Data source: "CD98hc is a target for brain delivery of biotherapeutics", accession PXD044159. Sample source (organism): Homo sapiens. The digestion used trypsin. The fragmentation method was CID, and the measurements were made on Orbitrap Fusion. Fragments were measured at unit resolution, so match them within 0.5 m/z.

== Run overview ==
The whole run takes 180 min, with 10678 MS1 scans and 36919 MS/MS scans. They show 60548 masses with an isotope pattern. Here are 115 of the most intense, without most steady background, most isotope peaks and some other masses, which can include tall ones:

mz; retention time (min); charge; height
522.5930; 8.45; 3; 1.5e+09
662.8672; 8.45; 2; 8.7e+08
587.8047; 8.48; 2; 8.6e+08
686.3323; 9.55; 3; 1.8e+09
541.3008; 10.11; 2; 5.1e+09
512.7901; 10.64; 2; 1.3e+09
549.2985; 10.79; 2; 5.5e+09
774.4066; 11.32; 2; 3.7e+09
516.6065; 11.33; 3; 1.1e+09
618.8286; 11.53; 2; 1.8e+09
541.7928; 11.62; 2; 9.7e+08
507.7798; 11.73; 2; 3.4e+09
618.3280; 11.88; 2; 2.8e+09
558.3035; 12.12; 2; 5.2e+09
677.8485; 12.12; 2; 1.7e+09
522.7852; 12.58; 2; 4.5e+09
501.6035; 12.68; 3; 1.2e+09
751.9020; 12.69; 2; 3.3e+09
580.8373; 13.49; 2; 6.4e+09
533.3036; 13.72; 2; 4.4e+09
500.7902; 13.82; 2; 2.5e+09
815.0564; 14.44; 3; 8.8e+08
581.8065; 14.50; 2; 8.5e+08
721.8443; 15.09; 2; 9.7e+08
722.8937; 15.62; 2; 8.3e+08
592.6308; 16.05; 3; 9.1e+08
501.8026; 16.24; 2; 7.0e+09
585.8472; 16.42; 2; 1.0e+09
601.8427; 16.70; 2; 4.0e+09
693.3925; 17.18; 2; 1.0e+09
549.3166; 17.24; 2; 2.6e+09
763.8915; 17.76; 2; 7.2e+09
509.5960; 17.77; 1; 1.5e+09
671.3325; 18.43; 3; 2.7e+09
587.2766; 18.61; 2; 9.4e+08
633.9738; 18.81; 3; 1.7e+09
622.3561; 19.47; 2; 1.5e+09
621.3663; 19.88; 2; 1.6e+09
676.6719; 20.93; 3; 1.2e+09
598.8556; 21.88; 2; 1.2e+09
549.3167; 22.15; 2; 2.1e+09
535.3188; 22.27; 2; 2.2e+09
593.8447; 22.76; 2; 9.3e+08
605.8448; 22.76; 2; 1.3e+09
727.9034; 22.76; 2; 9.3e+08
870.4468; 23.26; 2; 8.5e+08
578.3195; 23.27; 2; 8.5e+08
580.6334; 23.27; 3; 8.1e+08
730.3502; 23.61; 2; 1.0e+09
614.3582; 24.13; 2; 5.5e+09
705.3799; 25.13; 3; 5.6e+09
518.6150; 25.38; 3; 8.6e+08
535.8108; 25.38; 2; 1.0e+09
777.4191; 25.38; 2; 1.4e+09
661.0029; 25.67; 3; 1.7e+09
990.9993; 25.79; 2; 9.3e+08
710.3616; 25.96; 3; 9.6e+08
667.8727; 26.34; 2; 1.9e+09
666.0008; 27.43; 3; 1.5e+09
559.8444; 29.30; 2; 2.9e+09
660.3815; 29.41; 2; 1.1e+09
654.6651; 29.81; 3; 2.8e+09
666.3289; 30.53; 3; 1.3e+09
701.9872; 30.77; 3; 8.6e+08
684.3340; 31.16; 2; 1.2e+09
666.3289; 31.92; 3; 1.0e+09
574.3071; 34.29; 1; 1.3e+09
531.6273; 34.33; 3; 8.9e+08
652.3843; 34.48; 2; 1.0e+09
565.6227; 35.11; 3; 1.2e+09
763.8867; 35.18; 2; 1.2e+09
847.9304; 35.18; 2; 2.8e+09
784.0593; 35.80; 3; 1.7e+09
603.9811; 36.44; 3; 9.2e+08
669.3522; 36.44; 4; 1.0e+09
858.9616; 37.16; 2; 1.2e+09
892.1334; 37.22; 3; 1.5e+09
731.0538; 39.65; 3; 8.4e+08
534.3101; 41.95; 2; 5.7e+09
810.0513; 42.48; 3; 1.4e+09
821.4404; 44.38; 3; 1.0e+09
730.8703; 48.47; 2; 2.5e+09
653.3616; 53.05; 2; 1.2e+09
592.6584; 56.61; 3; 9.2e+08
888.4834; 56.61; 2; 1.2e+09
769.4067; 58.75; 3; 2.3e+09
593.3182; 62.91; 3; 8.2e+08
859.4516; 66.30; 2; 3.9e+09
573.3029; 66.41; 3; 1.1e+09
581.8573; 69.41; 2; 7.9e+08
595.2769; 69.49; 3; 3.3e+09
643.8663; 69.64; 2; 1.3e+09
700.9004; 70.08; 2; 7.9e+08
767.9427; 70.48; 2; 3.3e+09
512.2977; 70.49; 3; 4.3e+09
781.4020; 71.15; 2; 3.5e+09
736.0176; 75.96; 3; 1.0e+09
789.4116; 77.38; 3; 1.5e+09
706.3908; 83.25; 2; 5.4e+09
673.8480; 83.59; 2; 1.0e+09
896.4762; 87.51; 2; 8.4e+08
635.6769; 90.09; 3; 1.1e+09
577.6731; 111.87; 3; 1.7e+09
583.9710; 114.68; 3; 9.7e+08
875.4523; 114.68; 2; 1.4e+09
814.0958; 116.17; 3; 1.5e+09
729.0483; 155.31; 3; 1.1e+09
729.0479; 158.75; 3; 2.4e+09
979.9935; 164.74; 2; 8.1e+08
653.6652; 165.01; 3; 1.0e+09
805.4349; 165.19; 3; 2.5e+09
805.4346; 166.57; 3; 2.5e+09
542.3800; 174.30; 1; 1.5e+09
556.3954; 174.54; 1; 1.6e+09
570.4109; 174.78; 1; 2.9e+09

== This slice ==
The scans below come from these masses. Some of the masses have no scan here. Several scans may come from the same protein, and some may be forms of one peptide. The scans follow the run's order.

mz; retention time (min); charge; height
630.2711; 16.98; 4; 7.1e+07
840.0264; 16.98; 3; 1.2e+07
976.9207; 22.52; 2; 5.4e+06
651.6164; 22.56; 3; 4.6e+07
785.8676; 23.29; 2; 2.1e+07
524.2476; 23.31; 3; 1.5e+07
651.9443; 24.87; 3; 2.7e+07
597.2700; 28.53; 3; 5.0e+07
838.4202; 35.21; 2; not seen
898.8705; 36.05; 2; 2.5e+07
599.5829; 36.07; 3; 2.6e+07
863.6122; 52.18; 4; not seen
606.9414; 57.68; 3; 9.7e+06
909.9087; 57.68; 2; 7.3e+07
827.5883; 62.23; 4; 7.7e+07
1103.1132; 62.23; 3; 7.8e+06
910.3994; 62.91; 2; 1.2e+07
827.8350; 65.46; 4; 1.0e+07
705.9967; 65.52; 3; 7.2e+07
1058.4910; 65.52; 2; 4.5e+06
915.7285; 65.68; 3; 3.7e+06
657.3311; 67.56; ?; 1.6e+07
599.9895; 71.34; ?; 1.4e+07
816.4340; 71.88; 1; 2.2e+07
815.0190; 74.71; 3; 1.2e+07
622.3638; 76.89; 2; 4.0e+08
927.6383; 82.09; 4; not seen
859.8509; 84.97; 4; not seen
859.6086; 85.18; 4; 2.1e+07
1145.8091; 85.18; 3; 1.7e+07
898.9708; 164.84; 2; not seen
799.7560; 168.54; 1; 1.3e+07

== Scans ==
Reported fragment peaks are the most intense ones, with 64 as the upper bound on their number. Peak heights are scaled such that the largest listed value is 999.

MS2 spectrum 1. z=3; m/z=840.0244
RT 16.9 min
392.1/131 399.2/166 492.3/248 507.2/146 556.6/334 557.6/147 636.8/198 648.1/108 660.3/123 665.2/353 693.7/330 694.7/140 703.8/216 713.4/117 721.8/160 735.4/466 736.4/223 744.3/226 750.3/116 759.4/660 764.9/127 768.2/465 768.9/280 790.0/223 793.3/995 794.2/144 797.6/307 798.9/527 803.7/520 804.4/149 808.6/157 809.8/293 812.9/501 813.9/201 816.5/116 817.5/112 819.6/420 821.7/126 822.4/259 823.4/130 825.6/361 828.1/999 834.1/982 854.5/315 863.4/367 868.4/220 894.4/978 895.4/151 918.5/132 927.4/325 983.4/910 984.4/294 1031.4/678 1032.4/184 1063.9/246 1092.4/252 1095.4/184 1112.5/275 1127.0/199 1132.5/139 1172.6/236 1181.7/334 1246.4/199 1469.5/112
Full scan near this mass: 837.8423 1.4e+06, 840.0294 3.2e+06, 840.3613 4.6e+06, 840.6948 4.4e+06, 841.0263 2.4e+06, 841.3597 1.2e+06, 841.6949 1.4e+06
Labelled peaks: 392.1 y3, 665.2 y5, 793.3 y7, 894.4 y8, 1031.4 y9, 1132.5 y10, 1246.4 y11, 703.8 y12²⁺, 768.2 y13²⁺, 825.6 y14²⁺, 660.3 b4, 399.2 b5²⁺, 868.4 b6, 983.4 b7, 492.3 b7²⁺, 1112.5 b8, 556.6 b8²⁺, 636.8 b9²⁺, 693.7 b10²⁺, 744.3 b11²⁺, 812.9 b12²⁺, 863.4 b13²⁺, 927.4 b15²⁺, 1063.9 b17²⁺, 1092.4 b18²⁺, 1172.6 b19²⁺, 1469.5 b11-H2O, 735.4 b11-H2O²⁺, 854.5 b13-H2O²⁺, 918.5 b15-H2O²⁺, 1095.4 y19²⁺ or b8-NH3, 834.1 prec-H2O³⁺, 794.2 y7+i, 895.4 y8+i, 984.4 b7+i, 1032.4 y9+i
Peptide call: (tmt)-VC(cam)NGHADEC(cam)NTHTGAC(cam)LGC(cam)R
Match confidence: secure

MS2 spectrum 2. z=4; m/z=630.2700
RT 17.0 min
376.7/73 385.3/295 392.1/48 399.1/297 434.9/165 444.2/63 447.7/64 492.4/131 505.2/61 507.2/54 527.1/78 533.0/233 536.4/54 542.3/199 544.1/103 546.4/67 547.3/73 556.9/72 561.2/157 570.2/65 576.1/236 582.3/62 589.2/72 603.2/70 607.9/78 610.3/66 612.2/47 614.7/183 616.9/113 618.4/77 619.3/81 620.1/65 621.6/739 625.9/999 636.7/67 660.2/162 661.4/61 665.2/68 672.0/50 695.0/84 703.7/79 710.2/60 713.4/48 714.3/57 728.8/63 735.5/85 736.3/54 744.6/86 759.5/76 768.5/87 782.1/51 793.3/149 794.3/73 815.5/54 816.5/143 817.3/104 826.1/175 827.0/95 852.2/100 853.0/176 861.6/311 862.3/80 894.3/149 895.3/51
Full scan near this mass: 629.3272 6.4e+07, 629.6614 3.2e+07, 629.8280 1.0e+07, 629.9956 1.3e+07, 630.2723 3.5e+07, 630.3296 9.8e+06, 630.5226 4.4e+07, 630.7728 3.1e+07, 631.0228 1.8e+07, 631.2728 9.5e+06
Same neutral mass as scan 1, at another charge and at about the same time. Shared peaks include scan 1's b5²⁺, b7²⁺, b11²⁺, y3, y5, y7, y8 and y13²⁺.
Labelled peaks: 392.1 y3, 505.2 y4, 665.2 y5, 793.3 y7, 894.3 y8, 768.5 y13²⁺, 826.1 y14²⁺, 861.6 y15²⁺, 603.2 b3, 660.2 b4, 399.1 b5²⁺, 434.9 b6²⁺, 492.4 b7²⁺, 744.6 b11²⁺, 576.1 b13³⁺, 735.5 b11-H2O²⁺, 625.9 prec-H2O⁴⁺, 661.4 b4+i, 794.3 y7+i, 895.3 y8+i
Peptide call: (tmt)-VC(cam)NGHADEC(cam)NTHTGAC(cam)LGC(cam)R
Match confidence: secure

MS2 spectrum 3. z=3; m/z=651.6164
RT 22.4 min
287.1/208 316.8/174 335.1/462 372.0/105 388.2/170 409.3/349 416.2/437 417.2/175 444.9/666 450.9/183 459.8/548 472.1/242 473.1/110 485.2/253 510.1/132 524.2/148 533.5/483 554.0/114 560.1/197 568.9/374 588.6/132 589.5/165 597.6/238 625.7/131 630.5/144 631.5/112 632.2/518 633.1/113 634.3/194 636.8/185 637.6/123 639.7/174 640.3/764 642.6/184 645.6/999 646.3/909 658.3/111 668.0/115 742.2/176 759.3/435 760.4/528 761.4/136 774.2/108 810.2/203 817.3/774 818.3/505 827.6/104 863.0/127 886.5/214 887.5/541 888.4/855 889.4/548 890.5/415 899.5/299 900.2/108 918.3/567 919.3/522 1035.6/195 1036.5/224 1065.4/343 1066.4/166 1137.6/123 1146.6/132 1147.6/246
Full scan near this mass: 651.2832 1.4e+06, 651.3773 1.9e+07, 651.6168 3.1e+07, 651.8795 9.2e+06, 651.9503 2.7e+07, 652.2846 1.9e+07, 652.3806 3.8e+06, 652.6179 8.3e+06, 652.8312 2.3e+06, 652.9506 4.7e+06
Labelled peaks: 335.1 y2, 472.1 y3, 632.2 y4, 316.8 y4²⁺, 760.4 y5, 817.3 y6, 409.3 y6²⁺, 918.3 y7, 459.8 y7²⁺, 1065.4 y8, 533.5 y8²⁺, 287.1 b1, 485.2 b3, 759.3 b5, 888.4 b6, 1035.6 b7, 568.9 b8²⁺, 524.2 y12³⁺ or y8-H2O²⁺, 597.6 y9²⁺ or b9²⁺, 645.6 prec-H2O³⁺, 633.1 y4+i, 761.4 y5+i, 818.3 y6+i, 889.4 b6+i, 1066.4 y8+i
Peptide call: (tmt)-GPTC(cam)NEFTGQC(cam)HC(cam)R
Match confidence: secure

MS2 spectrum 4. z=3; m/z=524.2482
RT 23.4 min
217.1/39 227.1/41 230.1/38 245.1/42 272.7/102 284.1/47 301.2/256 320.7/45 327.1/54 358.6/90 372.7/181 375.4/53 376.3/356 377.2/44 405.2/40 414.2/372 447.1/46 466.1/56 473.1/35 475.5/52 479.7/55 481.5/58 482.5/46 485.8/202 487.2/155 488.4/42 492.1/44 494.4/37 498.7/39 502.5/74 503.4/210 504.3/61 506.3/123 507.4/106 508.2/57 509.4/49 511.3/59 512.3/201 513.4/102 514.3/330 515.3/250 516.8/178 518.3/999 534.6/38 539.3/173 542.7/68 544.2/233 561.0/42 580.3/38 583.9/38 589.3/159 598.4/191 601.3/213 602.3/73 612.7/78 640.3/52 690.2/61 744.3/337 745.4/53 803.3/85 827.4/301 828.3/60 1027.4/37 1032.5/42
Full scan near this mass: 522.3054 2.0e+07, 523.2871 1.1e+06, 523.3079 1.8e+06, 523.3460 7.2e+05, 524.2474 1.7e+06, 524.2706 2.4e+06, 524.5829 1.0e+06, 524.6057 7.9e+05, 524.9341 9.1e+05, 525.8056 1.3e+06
Labelled peaks: 447.1 y4, 544.2 y5, 272.7 y5²⁺, 601.3 y6, 301.2 y6²⁺, 827.4 y8, 414.2 y8²⁺, 494.4 y9²⁺, 542.7 y10²⁺, 327.1 b1, 487.2 b2, 744.3 b4, 372.7 b4²⁺, 485.8 b6²⁺, 1027.4 b7, 514.3 b7²⁺, 518.3 prec-H2O³⁺, 488.4 b2+i, 602.3 y6+i, 745.4 b4+i, 828.3 y8+i
Peptide call: (tmt)-PC(cam)PC(cam)PEGPGSQR
Match confidence: secure

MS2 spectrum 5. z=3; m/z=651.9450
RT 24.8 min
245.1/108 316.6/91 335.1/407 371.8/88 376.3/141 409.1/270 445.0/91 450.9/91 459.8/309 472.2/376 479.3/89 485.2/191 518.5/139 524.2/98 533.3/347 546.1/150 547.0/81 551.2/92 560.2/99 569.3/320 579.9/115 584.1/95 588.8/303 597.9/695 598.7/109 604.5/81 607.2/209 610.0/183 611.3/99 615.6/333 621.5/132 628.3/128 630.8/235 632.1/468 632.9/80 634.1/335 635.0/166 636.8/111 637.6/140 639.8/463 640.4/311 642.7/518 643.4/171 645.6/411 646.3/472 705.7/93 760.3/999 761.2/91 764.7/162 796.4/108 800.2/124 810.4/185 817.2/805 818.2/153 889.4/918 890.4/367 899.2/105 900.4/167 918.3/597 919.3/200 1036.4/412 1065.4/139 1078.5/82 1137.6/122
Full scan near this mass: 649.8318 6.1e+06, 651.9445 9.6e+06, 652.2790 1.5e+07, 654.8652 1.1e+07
Relative to scan 3, this peptide measures about 0.99 Da heavier. The peaks in common include that scan's y4, y4²⁺, y6, y6²⁺, y7, y7²⁺, y8 and y8²⁺.
Labelled peaks: 335.1 y2, 472.2 y3, 632.1 y4, 316.6 y4²⁺, 817.2 y6, 409.1 y6²⁺, 918.3 y7, 459.8 y7²⁺, 1065.4 y8, 533.3 y8²⁺, 485.2 b3, 889.4 b6, 1036.4 b7, 1137.6 b8, 569.3 b8²⁺, 810.4 b12²⁺, 560.2 b8-H2O²⁺, 524.2 y8-H2O²⁺ or y12³⁺, 588.8 b9-H2O²⁺ or y9-H2O²⁺, 597.9 y9²⁺ or b9²⁺, 760.3 y5 or b5, 632.9 y4+i, 818.2 y6+i, 919.3 y7+i
Peptide call: (tmt)-GPTC(cam)N(deam)EFTGQC(cam)HC(cam)R
Match confidence: probable

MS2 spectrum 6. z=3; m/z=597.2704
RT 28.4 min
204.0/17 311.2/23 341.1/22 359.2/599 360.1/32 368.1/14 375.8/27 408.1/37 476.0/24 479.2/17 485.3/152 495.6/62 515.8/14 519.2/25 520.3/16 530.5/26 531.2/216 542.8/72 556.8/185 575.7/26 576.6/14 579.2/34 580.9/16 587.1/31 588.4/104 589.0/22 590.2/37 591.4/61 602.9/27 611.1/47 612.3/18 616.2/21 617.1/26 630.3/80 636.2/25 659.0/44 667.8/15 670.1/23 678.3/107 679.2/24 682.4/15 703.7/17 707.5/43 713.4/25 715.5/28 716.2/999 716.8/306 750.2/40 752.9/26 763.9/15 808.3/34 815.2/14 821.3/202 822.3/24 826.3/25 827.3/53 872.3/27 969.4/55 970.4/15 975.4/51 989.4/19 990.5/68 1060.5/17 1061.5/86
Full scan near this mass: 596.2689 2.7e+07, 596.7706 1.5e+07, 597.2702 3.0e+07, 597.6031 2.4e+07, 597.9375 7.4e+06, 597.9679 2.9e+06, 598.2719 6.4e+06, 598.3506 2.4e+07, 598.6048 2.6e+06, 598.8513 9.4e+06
Labelled peaks: 359.2 y3, 531.2 y5, 678.3 y6, 408.1 y7²⁺, 872.3 y8, 969.4 y9, 485.3 y9²⁺, 636.2 y12²⁺, 519.2 b2, 590.2 b3, 750.2 b4, 821.3 b5, 975.4 b7, 556.8 b8²⁺, 630.3 b9²⁺, 716.2 b11²⁺, 808.3 b13²⁺, 360.1 y3+i, 679.2 y6+i, 822.3 b5+i, 970.4 y9+i
Peptide call: (tmt)-C(cam)EAC(cam)APGHFGDPSR
Match confidence: secure

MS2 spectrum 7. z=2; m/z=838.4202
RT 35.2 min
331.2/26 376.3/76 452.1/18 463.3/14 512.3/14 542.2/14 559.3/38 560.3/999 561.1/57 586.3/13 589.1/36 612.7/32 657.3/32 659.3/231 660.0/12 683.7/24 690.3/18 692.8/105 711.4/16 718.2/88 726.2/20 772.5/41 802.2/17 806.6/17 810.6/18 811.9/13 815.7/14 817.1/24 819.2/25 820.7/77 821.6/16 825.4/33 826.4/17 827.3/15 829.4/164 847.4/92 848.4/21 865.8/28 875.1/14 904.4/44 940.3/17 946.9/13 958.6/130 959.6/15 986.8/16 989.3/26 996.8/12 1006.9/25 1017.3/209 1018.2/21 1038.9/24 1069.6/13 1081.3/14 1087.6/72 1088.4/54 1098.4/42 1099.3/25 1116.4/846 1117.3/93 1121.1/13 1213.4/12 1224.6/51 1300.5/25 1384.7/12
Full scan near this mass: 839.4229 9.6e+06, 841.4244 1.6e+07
Labelled peaks: 376.3 y1, 463.3 y2, 560.3 y3, 659.3 y4, 772.5 y5, 958.6 y7, 1087.6 y8, 1224.6 y9, 612.7 y9²⁺, 692.8 y10²⁺, 589.1 b4, 718.2 b5, 847.4 b6, 904.4 b7, 1017.3 b8, 1116.4 b9, 1300.5 b11, 1098.4 b9-H2O, 819.2 a6, 989.3 a8, 848.4 b6+i, 959.6 y7+i, 1018.2 b8+i, 1117.3 b9+i
Peptide call: YQC(cam)HEEGLVPSK(tmt)
Match confidence: secure

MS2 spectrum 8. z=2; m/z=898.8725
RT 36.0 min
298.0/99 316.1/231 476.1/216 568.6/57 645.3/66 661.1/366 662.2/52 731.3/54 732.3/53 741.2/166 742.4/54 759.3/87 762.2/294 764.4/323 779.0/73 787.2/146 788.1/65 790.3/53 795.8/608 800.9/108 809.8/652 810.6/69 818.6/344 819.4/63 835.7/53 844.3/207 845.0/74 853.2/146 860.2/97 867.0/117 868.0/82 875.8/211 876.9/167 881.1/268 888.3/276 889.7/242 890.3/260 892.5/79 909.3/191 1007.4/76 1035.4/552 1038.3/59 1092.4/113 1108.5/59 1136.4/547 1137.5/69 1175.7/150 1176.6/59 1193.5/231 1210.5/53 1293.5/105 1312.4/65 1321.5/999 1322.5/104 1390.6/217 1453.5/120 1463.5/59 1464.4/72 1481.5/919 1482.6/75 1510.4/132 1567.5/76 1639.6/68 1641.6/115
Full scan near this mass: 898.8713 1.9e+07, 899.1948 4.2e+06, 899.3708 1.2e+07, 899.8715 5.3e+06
Against scan 3, this peptide measures about 156.10 Da lighter. The peaks in common include scan 3's b5, b6 and b7. Shifted by that mass: scan 3's y3 to 316.1 (y2 here), y4 to 476.1 (y3 here), y6 to 661.1 (y5 here), y7 to 762.2 (y6 here), y8 to 909.3 (y7 here).
Labelled peaks: 316.1 y2, 476.1 y3, 661.1 y5, 762.2 y6, 909.3 y7, 1038.3 y8, 1312.4 y10, 1510.4 y12, 645.3 b4, 759.3 b5, 888.3 b6, 1035.4 b7, 1136.4 b8, 1193.5 b9, 1321.5 b10, 1481.5 b11, 809.8 b12²⁺, 298.0 y2-H2O, 741.2 b5-H2O, 1463.5 b11-H2O, 1464.4 b11-NH3, 731.3 a5, 1007.4 a7, 1108.5 a8, 1293.5 a10, 1453.5 a11, 889.7 prec-H2O²⁺, 662.2 y5+i, 1137.5 b8+i, 1322.5 b10+i, 1482.6 b11+i
Peptide call: (tmt)-GPTC(cam)NEFTGQC(cam)HC(cam)
Match confidence: secure

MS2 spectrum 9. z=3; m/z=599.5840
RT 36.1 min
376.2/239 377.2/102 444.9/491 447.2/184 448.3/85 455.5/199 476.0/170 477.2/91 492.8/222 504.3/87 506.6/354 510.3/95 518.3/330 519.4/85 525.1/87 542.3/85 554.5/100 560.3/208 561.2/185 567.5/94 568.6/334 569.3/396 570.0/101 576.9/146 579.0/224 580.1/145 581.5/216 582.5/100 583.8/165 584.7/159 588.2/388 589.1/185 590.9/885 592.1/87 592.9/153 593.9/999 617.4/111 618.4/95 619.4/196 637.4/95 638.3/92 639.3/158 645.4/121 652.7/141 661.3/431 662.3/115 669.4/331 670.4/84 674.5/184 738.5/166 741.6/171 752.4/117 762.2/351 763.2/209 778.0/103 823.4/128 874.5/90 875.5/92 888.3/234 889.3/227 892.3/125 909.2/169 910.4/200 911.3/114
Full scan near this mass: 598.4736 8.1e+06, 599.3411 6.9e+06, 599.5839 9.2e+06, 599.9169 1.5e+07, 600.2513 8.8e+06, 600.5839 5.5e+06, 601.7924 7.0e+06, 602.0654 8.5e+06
Same neutral mass as scan 8, at another charge and at about the same time. Recurring here: scan 8's b4, b6, y3, y5, y6 and y7.
Labelled peaks: 476.0 y3, 661.3 y5, 762.2 y6, 909.2 y7, 576.9 y9²⁺, 645.4 b4, 888.3 b6, 444.9 b6²⁺, 518.3 b7²⁺, 568.6 b8²⁺, 588.2 b9-H2O²⁺, 593.9 prec-H2O³⁺, 662.3 y5+i, 763.2 y6+i
Peptide call: (tmt)-GPTC(cam)NEFTGQC(cam)HC(cam)
Match confidence: secure

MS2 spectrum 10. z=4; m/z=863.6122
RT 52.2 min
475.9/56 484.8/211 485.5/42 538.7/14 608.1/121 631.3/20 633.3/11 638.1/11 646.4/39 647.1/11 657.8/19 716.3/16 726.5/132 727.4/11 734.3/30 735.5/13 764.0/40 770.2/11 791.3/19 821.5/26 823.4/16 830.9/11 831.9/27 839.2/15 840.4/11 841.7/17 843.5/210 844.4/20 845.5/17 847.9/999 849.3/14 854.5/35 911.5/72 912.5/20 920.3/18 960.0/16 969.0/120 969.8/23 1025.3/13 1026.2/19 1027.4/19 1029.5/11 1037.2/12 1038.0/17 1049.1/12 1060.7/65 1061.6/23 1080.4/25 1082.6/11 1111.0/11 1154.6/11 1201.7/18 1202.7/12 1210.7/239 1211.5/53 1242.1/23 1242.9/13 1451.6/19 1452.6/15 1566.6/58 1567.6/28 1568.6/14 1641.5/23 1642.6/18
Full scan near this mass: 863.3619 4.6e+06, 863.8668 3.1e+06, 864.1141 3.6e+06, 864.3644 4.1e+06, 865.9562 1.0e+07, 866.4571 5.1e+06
Labelled peaks: 734.3 y6, 484.8 y8²⁺, 764.0 y13²⁺, 1641.5 y14, 821.5 y14²⁺, 631.3 b3, 1080.4 b6, 726.5 b10²⁺, 1566.6 b11, 854.5 y7-NH3, 735.5 y6+i, 1567.6 b11+i, 1642.6 y14+i
Peptide call: (tmt)-C(cam)QLC(cam)EC(cam)SGNIDPM(ox)DPDAC(cam)DPHTGQC(cam)LR
Match confidence: probable

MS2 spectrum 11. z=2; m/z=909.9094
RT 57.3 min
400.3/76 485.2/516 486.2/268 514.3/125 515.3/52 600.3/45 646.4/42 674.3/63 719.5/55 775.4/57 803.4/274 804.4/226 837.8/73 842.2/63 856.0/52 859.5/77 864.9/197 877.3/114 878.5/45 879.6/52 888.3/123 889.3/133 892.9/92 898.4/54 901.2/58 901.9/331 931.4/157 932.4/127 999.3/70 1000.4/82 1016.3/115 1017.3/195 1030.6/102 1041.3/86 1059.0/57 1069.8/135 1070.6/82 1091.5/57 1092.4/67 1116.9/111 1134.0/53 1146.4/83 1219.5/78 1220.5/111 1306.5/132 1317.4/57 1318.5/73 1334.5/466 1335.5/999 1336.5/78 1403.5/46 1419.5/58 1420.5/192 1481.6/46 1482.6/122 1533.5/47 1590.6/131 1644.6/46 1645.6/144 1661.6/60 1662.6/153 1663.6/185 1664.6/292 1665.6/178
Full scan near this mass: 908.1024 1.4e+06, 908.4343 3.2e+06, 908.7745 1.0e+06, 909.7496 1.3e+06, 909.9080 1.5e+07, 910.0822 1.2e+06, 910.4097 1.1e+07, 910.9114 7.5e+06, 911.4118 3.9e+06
Labelled peaks: 485.2 y3, 600.3 y4, 888.3 y6, 1016.3 y7, 1419.5 y10, 400.3 b2, 514.3 b3, 674.3 b4, 803.4 b5, 931.4 b6, 1091.5 b7, 1219.5 b8, 1334.5 b9, 1481.6 b10, 1644.6 b11, 999.3 y7-NH3, 1317.4 b9-NH3, 646.4 a4, 775.4 a5, 901.9 prec-NH3²⁺, 515.3 b3+i
Peptide call: (tmt)-GLNC(cam)EQC(cam)QDFYR
Match confidence: secure

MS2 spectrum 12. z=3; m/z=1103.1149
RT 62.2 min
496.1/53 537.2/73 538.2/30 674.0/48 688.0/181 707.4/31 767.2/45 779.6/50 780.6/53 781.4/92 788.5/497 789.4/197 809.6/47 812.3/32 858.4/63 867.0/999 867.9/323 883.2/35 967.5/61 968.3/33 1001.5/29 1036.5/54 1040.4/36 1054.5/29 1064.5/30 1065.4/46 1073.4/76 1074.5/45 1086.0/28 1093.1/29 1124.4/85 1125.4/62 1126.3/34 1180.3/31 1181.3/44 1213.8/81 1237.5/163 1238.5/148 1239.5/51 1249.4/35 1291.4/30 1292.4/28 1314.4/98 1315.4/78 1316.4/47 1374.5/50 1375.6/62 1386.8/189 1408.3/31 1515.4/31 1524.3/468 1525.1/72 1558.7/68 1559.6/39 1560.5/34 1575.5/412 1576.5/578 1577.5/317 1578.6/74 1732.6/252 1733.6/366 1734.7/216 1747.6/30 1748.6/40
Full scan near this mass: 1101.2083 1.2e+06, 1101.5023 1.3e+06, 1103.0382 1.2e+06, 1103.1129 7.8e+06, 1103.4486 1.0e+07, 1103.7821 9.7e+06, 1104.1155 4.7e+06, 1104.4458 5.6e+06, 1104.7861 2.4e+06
Labelled peaks: 537.2 y4, 812.3 y6, 883.2 y7, 1180.3 y9, 1575.5 y13, 788.5 y13²⁺, 1747.6 y15, 707.4 b4, 1124.4 b7, 1237.5 b8, 1374.5 b9, 688.0 b9²⁺, 1732.6 b12, 867.0 b12²⁺, 1064.5 b16²⁺, 538.2 y4+i, 1125.4 b7+i, 1238.5 b8+i, 1748.6 y15+i
Peptide call: (tmt)-TC(cam)SEC(cam)QELHWGDPGLQC(cam)HAC(cam)DC(cam)DSR
Match confidence: secure

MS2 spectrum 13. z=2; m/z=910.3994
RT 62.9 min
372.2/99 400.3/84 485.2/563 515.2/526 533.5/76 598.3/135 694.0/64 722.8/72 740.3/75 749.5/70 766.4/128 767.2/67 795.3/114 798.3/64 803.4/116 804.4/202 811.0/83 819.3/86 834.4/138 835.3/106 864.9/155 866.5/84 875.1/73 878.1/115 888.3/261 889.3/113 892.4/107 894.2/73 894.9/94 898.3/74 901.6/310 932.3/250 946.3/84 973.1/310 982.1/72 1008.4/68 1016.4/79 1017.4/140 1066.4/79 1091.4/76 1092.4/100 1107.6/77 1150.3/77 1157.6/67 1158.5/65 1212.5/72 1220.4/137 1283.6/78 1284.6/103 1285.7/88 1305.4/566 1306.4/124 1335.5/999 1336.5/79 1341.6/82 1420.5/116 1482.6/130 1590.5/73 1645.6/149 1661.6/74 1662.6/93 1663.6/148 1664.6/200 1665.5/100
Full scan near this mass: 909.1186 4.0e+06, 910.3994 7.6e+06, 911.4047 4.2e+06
Relative to scan 11, this peptide measures about 0.98 Da heavier. Recurring here: scan 11's b2, y3, y6 and y7.
Labelled peaks: 485.2 y3, 888.3 y6, 1016.4 y7, 1305.4 y9, 1420.5 y10, 400.3 b2, 515.2 b3, 804.4 b5, 932.3 b6, 1092.4 b7, 1220.4 b8, 1335.5 b9, 1482.6 b10, 1645.6 b11, 372.2 a2, 901.6 prec-H2O²⁺, 889.3 y6+i, 1306.4 y9+i, 1336.5 b9+i
Peptide call: (tmt)-GLN(deam)C(cam)EQC(cam)QDFYR
Match confidence: secure

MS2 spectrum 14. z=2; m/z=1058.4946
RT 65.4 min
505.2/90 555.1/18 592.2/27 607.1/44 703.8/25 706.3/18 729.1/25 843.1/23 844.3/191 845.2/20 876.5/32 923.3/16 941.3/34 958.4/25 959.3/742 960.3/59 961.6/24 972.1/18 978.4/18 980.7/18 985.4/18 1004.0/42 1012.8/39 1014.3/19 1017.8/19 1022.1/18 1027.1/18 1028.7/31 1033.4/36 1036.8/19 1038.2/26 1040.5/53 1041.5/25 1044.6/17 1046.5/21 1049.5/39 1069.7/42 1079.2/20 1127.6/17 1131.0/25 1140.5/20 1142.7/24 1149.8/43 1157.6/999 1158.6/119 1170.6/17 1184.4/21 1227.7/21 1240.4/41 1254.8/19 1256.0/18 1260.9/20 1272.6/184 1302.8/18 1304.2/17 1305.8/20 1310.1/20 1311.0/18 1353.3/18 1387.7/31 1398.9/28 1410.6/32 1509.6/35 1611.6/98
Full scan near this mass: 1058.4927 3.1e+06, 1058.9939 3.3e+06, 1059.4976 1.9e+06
Labelled peaks: 607.1 y5, 876.5 y8, 1157.6 y11, 1272.6 y12, 1387.7 y13, 1611.6 y15, 505.2 b2, 592.2 b3, 729.1 b4, 844.3 b5, 959.3 b6, 1240.4 b9, 1410.6 b11, 1509.6 b12, 1140.5 y11-NH3, 941.3 b6-H2O, 1049.5 prec-H2O²⁺, 845.2 b5+i, 960.3 b6+i, 1158.6 y11+i
Peptide call: (tmt)-C(cam)DSHDDPALGLVSGQC(cam)R
Match confidence: secure

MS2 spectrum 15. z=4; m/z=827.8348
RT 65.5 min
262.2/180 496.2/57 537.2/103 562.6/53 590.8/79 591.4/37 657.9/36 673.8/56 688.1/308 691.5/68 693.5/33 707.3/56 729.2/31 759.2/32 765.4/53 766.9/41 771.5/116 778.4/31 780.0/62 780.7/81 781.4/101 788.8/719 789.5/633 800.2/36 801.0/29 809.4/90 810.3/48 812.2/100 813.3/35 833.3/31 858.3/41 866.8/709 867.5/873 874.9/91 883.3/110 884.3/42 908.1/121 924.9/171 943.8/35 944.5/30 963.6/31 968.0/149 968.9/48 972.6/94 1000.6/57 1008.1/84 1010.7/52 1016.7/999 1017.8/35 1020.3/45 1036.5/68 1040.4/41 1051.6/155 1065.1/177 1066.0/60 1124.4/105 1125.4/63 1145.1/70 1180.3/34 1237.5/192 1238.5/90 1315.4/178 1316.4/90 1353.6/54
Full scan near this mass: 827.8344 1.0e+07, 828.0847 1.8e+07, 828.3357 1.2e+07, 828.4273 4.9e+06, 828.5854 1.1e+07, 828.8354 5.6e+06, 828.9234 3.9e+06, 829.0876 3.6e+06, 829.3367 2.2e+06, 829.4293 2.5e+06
Relative to scan 12, this peptide measures about 0.99 Da heavier. Shared peaks include scan 12's b8, b9²⁺, b12²⁺, y4, y6, y7, y9 and y13²⁺.
Labelled peaks: 262.2 y2, 537.2 y4, 812.2 y6, 883.3 y7, 1020.3 y8, 1180.3 y9, 590.8 y9²⁺, 788.8 y13²⁺, 874.9 y15²⁺, 968.0 y16²⁺, 1036.5 y17²⁺, 707.3 b4, 1124.4 b7, 1237.5 b8, 688.1 b9²⁺, 866.8 b12²⁺, 1000.6 b15²⁺, 1065.1 b16²⁺, 1145.1 b17²⁺, 924.9 b21³⁺, 1016.7 b23³⁺, 780.7 b10²⁺ or y13-NH3²⁺, 809.4 b11²⁺ or b18³⁺, 813.3 y6+i, 884.3 y7+i, 1125.4 b7+i, 1238.5 b8+i
Peptide call: (tmt)-TC(cam)SEC(cam)QELHWGDPGLQ(deam)C(cam)HAC(cam)DC(cam)DSR
Match confidence: probable

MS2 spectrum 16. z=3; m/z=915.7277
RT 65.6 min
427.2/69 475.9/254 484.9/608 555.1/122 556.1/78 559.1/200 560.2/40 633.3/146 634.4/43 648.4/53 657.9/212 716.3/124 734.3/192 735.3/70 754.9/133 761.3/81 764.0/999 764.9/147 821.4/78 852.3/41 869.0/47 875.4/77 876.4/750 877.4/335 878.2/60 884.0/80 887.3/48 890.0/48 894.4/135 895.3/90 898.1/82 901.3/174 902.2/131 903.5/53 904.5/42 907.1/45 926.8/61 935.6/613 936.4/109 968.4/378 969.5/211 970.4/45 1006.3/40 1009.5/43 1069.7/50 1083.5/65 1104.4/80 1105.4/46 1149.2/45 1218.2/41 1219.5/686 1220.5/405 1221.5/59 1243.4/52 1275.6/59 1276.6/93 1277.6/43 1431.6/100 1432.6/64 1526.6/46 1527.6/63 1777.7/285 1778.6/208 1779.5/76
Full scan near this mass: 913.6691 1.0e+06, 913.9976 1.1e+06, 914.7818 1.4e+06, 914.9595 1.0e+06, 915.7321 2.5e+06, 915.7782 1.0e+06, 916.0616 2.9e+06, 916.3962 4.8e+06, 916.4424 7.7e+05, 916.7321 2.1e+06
Relative to scan 10, the neutral mass is about 706.26 Da lighter. Shared peaks include scan 10's y6, y8²⁺, y13²⁺ and y14²⁺.
Labelled peaks: 633.3 y5, 734.3 y6, 968.4 y8, 484.9 y8²⁺, 1083.5 y9, 1243.4 y10, 657.9 y11²⁺, 1526.6 y13, 764.0 y13²⁺, 821.4 y14²⁺, 935.6 y16²⁺, 648.4 b4, 761.3 b5, 876.4 b6, 1104.4 b8, 1219.5 b9, 1431.6 b11, 1777.7 b14, 1006.3 b16²⁺, 754.9 y13-H2O²⁺, 716.3 b11²⁺ or y6-H2O, 634.4 y5+i, 735.3 y6+i, 877.4 b6+i, 969.5 y8+i, 1105.4 b8+i, 1220.5 b9+i, 1432.6 b11+i, 1778.6 b14+i
Peptide call: (tmt)-C(cam)SGNIDPMDPDAC(cam)DPHTGQC(cam)LR
Match confidence: secure

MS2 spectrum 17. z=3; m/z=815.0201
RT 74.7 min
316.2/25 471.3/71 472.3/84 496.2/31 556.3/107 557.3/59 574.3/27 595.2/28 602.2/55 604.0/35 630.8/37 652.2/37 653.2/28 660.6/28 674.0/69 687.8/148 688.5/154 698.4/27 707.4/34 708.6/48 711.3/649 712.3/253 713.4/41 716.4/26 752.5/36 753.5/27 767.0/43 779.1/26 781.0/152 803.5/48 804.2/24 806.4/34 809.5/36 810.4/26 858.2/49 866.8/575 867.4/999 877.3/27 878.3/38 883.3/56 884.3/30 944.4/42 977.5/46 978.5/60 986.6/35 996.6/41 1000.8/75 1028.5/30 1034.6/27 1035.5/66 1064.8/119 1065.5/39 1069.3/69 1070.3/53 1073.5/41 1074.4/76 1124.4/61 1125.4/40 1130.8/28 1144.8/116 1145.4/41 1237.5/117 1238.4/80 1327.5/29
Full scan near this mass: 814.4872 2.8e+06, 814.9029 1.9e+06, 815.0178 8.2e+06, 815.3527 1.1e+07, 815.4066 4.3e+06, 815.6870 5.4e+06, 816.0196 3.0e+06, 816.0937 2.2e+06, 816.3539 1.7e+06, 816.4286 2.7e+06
Relative to scan 12, this peptide measures about 864.28 Da lighter. The peaks in common include that scan's b4, b7, b8, b9²⁺, b12²⁺ and b16²⁺. Shifted by that mass: scan 12's y9 to 316.2 (y2 here), y13 to 711.3 (y6 here), y15 to 883.3 (y8 here).
Labelled peaks: 316.2 y2, 711.3 y6, 883.3 y8, 1069.3 y9, 604.0 y10²⁺, 707.4 b4, 1124.4 b7, 1237.5 b8, 687.8 b9²⁺, 781.0 b10²⁺, 866.8 b12²⁺, 1064.8 b16²⁺, 1144.8 b17²⁺, 712.3 y6+i, 884.3 y8+i, 1070.3 y9+i, 1125.4 b7+i, 1238.4 b8+i
Peptide call: (tmt)-TC(cam)SEC(cam)QELHWGDPGLQC(cam)H
Match confidence: secure

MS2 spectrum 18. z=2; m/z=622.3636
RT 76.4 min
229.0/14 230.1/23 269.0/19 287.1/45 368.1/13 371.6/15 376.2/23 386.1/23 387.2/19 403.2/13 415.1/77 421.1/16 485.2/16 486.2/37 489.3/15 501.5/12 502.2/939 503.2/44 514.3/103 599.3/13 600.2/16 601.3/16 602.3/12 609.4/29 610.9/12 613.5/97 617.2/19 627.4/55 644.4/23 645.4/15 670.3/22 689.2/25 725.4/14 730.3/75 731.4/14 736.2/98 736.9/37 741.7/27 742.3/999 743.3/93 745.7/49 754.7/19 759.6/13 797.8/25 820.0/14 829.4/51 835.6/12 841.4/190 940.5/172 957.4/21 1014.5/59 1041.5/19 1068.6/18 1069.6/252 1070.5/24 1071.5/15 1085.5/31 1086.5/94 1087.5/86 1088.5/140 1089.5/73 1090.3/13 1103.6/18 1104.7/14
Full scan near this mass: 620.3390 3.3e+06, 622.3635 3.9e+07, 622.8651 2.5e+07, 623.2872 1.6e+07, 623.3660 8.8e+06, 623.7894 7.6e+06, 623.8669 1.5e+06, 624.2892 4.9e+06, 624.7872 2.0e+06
Labelled peaks: 502.2 y4, 730.3 y6, 829.4 y7, 957.4 y8, 514.3 b3, 627.4 b4, 742.3 b5, 841.4 b6, 940.5 b7, 1069.6 b8, 386.1 y3-NH3, 609.4 b4-H2O, 486.2 a3, 613.5 prec-H2O²⁺, 503.2 y4+i, 731.4 y6+i, 743.3 b5+i, 1070.5 b8+i
Peptide call: (tmt)-GQVLDVVER
Match confidence: secure

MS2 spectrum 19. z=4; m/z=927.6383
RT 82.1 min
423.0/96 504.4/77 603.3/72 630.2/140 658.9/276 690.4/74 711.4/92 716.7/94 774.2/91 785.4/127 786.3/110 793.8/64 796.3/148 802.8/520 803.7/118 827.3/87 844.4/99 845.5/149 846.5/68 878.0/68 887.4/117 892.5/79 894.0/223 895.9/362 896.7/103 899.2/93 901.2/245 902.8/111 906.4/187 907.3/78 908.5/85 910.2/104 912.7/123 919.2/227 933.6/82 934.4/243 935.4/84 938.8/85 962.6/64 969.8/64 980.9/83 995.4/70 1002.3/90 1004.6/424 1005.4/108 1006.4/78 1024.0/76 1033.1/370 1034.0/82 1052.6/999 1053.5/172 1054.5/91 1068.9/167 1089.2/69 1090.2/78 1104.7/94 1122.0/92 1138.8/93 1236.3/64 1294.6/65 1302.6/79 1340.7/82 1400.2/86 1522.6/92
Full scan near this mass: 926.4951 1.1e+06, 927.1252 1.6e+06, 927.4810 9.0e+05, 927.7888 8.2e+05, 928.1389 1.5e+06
Labelled peaks: 1104.7 y9, 690.4 y11²⁺, 802.8 y13²⁺, 980.9 y17²⁺, 1122.0 y29³⁺, 658.9 b9²⁺, 796.3 b11²⁺, 902.8 b14²⁺, 938.8 b15²⁺, 995.4 b16²⁺, 1052.6 b17²⁺, 1302.6 b21²⁺
Peptide call: (tmt)-DLLGC(cam)RPC(cam)DC(cam)DVGGALDPQC(cam)DEGTGQC(cam)HC(cam)R
Match confidence: probable

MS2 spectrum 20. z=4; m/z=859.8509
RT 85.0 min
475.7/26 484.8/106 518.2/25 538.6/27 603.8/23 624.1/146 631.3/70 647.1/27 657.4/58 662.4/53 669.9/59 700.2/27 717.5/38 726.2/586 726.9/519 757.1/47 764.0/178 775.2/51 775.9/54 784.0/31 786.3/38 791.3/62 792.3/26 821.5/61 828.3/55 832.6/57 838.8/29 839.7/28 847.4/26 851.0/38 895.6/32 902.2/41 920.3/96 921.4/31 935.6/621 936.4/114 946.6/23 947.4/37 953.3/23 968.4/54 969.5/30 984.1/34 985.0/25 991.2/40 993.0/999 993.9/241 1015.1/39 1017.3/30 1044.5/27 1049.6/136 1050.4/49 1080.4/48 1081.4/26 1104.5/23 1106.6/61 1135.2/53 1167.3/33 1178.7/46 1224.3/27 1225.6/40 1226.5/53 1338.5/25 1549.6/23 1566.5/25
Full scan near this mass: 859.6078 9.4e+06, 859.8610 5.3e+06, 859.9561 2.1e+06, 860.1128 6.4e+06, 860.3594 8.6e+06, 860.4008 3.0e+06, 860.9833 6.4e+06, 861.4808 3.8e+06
Labelled peaks: 968.4 y8, 484.8 y8²⁺, 764.0 y13²⁺, 821.5 y14²⁺, 935.6 y16²⁺, 624.1 y16³⁺, 993.0 y17²⁺, 1049.6 y18²⁺, 1106.6 y19²⁺, 1135.2 y20²⁺, 1178.7 y21²⁺, 518.2 b2, 631.3 b3, 791.3 b4, 920.3 b5, 1080.4 b6, 1167.3 b7, 1224.3 b8, 1338.5 b9, 726.2 b10²⁺, 1566.5 b11, 1549.6 b11-NH3, 792.3 b4+i, 921.4 b5+i, 969.5 y8+i, 1081.4 b6+i
Peptide call: (tmt)-C(cam)QLC(cam)EC(cam)SGNIDPMDPDAC(cam)DPHTGQC(cam)LR selected as M+1
Match confidence: probable

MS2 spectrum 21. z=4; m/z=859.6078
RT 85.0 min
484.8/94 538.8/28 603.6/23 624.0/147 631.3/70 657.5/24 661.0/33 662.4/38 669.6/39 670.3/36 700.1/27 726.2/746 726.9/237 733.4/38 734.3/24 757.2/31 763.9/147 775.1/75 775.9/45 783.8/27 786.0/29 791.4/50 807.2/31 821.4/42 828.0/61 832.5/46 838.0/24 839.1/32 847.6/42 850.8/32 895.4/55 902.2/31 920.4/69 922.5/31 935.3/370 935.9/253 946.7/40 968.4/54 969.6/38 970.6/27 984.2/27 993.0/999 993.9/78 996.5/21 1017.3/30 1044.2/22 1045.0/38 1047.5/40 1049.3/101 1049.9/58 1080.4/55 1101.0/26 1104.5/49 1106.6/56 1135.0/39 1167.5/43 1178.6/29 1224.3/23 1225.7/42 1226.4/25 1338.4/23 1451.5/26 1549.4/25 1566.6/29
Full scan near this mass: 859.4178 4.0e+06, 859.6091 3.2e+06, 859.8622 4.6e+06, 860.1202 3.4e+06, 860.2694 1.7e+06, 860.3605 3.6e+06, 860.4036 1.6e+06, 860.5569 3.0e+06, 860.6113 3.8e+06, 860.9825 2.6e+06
Against scan 10, the neutral mass is about 16.02 Da lighter. Recurring here: that scan's b3, b6, b10²⁺, b11, y8²⁺, y13²⁺ and y14²⁺.
Labelled peaks: 968.4 y8, 484.8 y8²⁺, 763.9 y13²⁺, 821.4 y14²⁺, 935.3 y16²⁺, 624.0 y16³⁺, 993.0 y17²⁺, 1049.3 y18²⁺, 1106.6 y19²⁺, 1135.0 y20²⁺, 1178.6 y21²⁺, 631.3 b3, 791.4 b4, 920.4 b5, 1080.4 b6, 1167.5 b7, 1338.4 b9, 1451.5 b10, 726.2 b10²⁺, 1566.6 b11, 969.6 y8+i
Peptide call: (tmt)-C(cam)QLC(cam)EC(cam)SGNIDPMDPDAC(cam)DPHTGQC(cam)LR
Match confidence: secure

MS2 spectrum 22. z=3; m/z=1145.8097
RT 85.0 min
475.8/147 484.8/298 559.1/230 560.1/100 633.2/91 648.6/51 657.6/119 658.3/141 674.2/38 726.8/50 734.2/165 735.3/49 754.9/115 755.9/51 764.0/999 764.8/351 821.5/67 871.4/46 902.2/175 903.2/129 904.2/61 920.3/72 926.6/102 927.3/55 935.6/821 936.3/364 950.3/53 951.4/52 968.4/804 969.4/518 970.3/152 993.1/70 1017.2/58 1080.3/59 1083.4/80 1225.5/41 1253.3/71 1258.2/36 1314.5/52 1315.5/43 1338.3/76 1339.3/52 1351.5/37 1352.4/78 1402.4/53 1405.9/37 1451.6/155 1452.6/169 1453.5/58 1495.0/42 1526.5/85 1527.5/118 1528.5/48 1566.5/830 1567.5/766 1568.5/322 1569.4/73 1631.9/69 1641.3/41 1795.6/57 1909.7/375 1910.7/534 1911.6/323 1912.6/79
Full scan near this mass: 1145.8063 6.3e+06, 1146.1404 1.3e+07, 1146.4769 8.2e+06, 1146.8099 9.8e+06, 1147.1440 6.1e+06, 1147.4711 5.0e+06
Same neutral mass as scan 21, in a different charge state and at about the same time. Recurring here: scan 21's b10, b11, y8, y8²⁺, y13²⁺, y14²⁺, y16²⁺ and y17²⁺.
Labelled peaks: 633.2 y5, 734.2 y6, 871.4 y7, 968.4 y8, 484.8 y8²⁺, 1083.4 y9, 1314.5 y11, 657.6 y11²⁺, 1526.5 y13, 764.0 y13²⁺, 821.5 y14²⁺, 935.6 y16²⁺, 993.1 y17²⁺, 920.3 b5, 1080.3 b6, 1338.3 b9, 1451.6 b10, 1566.5 b11, 1909.7 b14, 1351.5 b21²⁺, 1495.0 b24²⁺, 559.1 y4-NH3, 950.3 y8-H2O, 754.9 y13-H2O²⁺, 902.2 b5-H2O, 560.1 y4-NH3+i, 735.3 y6+i, 903.2 b5-H2O+i, 969.4 y8+i, 1315.5 y11+i, 1339.3 b9+i, 1452.6 b10+i, 1567.5 b11+i, 1910.7 b14+i
Peptide call: (tmt)-C(cam)QLC(cam)EC(cam)SGNIDPMDPDAC(cam)DPHTGQC(cam)LR
Match confidence: secure

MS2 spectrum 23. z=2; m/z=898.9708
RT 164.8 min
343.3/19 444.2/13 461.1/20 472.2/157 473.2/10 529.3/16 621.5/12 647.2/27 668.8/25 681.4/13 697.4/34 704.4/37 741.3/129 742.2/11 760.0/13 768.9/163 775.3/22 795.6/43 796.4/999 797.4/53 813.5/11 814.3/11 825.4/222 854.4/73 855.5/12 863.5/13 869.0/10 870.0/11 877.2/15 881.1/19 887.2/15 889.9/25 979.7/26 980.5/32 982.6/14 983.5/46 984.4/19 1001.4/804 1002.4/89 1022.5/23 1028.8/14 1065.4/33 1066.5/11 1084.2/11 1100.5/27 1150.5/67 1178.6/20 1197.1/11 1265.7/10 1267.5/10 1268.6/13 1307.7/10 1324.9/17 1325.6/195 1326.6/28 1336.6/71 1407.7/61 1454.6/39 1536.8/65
Labelled peaks: 461.1 y4, 647.2 y5, 775.3 y6, 1001.4 y8, 1100.5 y9, 1325.6 y11, 1454.6 y12, 472.2 b2, 697.4 b4, 796.4 b5, 1022.5 b7, 1150.5 b8, 1336.6 b9, 1407.7 b10, 1536.8 b11, 983.5 y8-H2O, 889.9 prec-H2O²⁺, 473.2 b2+i, 797.4 b5+i, 1002.4 y8+i, 1326.6 y11+i
Peptide call: (tmt)-LEPQVPEQWAELE
Match confidence: secure

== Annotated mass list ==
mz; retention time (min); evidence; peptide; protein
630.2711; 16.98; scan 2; (tmt)-VC(cam)NGHADEC(cam)NTHTGAC(cam)LGC(cam)R; LAMB2
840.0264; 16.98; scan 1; (tmt)-VC(cam)NGHADEC(cam)NTHTGAC(cam)LGC(cam)R; LAMB2
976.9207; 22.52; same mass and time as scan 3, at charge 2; (tmt)-GPTC(cam)NEFTGQC(cam)HC(cam)R; LAMB2
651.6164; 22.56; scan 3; (tmt)-GPTC(cam)NEFTGQC(cam)HC(cam)R; LAMB2
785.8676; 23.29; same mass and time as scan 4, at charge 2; (tmt)-PC(cam)PC(cam)PEGPGSQR; LAMB2
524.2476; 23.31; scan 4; (tmt)-PC(cam)PC(cam)PEGPGSQR; LAMB2
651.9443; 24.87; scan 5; (tmt)-GPTC(cam)N(deam)EFTGQC(cam)HC(cam)R; LAMB2
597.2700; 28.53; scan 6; (tmt)-C(cam)EAC(cam)APGHFGDPSR; LAMB2
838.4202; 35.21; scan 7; YQC(cam)HEEGLVPSK(tmt); LAMB2
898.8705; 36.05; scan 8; (tmt)-GPTC(cam)NEFTGQC(cam)HC(cam); LAMB2
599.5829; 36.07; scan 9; (tmt)-GPTC(cam)NEFTGQC(cam)HC(cam); LAMB2
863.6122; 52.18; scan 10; (tmt)-C(cam)QLC(cam)EC(cam)SGNIDPM(ox)DPDAC(cam)DPHTGQC(cam)LR; LAMB2
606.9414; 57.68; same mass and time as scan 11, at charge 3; (tmt)-GLNC(cam)EQC(cam)QDFYR; LAMB2
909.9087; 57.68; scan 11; (tmt)-GLNC(cam)EQC(cam)QDFYR; LAMB2
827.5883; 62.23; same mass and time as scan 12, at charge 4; (tmt)-TC(cam)SEC(cam)QELHWGDPGLQC(cam)HAC(cam)DC(cam)DSR; LAMB2
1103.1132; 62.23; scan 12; (tmt)-TC(cam)SEC(cam)QELHWGDPGLQC(cam)HAC(cam)DC(cam)DSR; LAMB2
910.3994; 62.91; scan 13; (tmt)-GLN(deam)C(cam)EQC(cam)QDFYR; LAMB2
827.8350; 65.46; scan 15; (tmt)-TC(cam)SEC(cam)QELHWGDPGLQ(deam)C(cam)HAC(cam)DC(cam)DSR; LAMB2
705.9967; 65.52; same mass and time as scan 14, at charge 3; (tmt)-C(cam)DSHDDPALGLVSGQC(cam)R; LAMB2
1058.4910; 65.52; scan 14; (tmt)-C(cam)DSHDDPALGLVSGQC(cam)R; LAMB2
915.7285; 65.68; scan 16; (tmt)-C(cam)SGNIDPMDPDAC(cam)DPHTGQC(cam)LR; LAMB2
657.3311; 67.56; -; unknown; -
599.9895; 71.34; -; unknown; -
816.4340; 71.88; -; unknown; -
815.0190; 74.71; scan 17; (tmt)-TC(cam)SEC(cam)QELHWGDPGLQC(cam)H; LAMB2
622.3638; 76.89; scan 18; (tmt)-GQVLDVVER; LAMB2
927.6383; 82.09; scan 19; (tmt)-DLLGC(cam)RPC(cam)DC(cam)DVGGALDPQC(cam)DEGTGQC(cam)HC(cam)R; LAMB2
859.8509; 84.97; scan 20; (tmt)-C(cam)QLC(cam)EC(cam)SGNIDPMDPDAC(cam)DPHTGQC(cam)LR selected as M+1; LAMB2
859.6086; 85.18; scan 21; (tmt)-C(cam)QLC(cam)EC(cam)SGNIDPMDPDAC(cam)DPHTGQC(cam)LR; LAMB2
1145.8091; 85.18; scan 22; (tmt)-C(cam)QLC(cam)EC(cam)SGNIDPMDPDAC(cam)DPHTGQC(cam)LR; LAMB2
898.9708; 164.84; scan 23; (tmt)-LEPQVPEQWAELE; LAMB2
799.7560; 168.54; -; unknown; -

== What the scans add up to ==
- Scans 1, 2, 3, 4, 5, 6, 7, 8, 9, 10, 11, 12, 13, 14, 15, 16, 17, 18, 19, 20, 21, 22 and 23: 15 peptides of Laminin subunit beta-2 (LAMB2, P55268). These scans cover residues 318-329, 423-439, 515-544, 576-584, 627-639, 747-758, 878-897, 926-937, 965-978, 983-1009, 1104-1117 and 1124-1148 of its 1798 residues.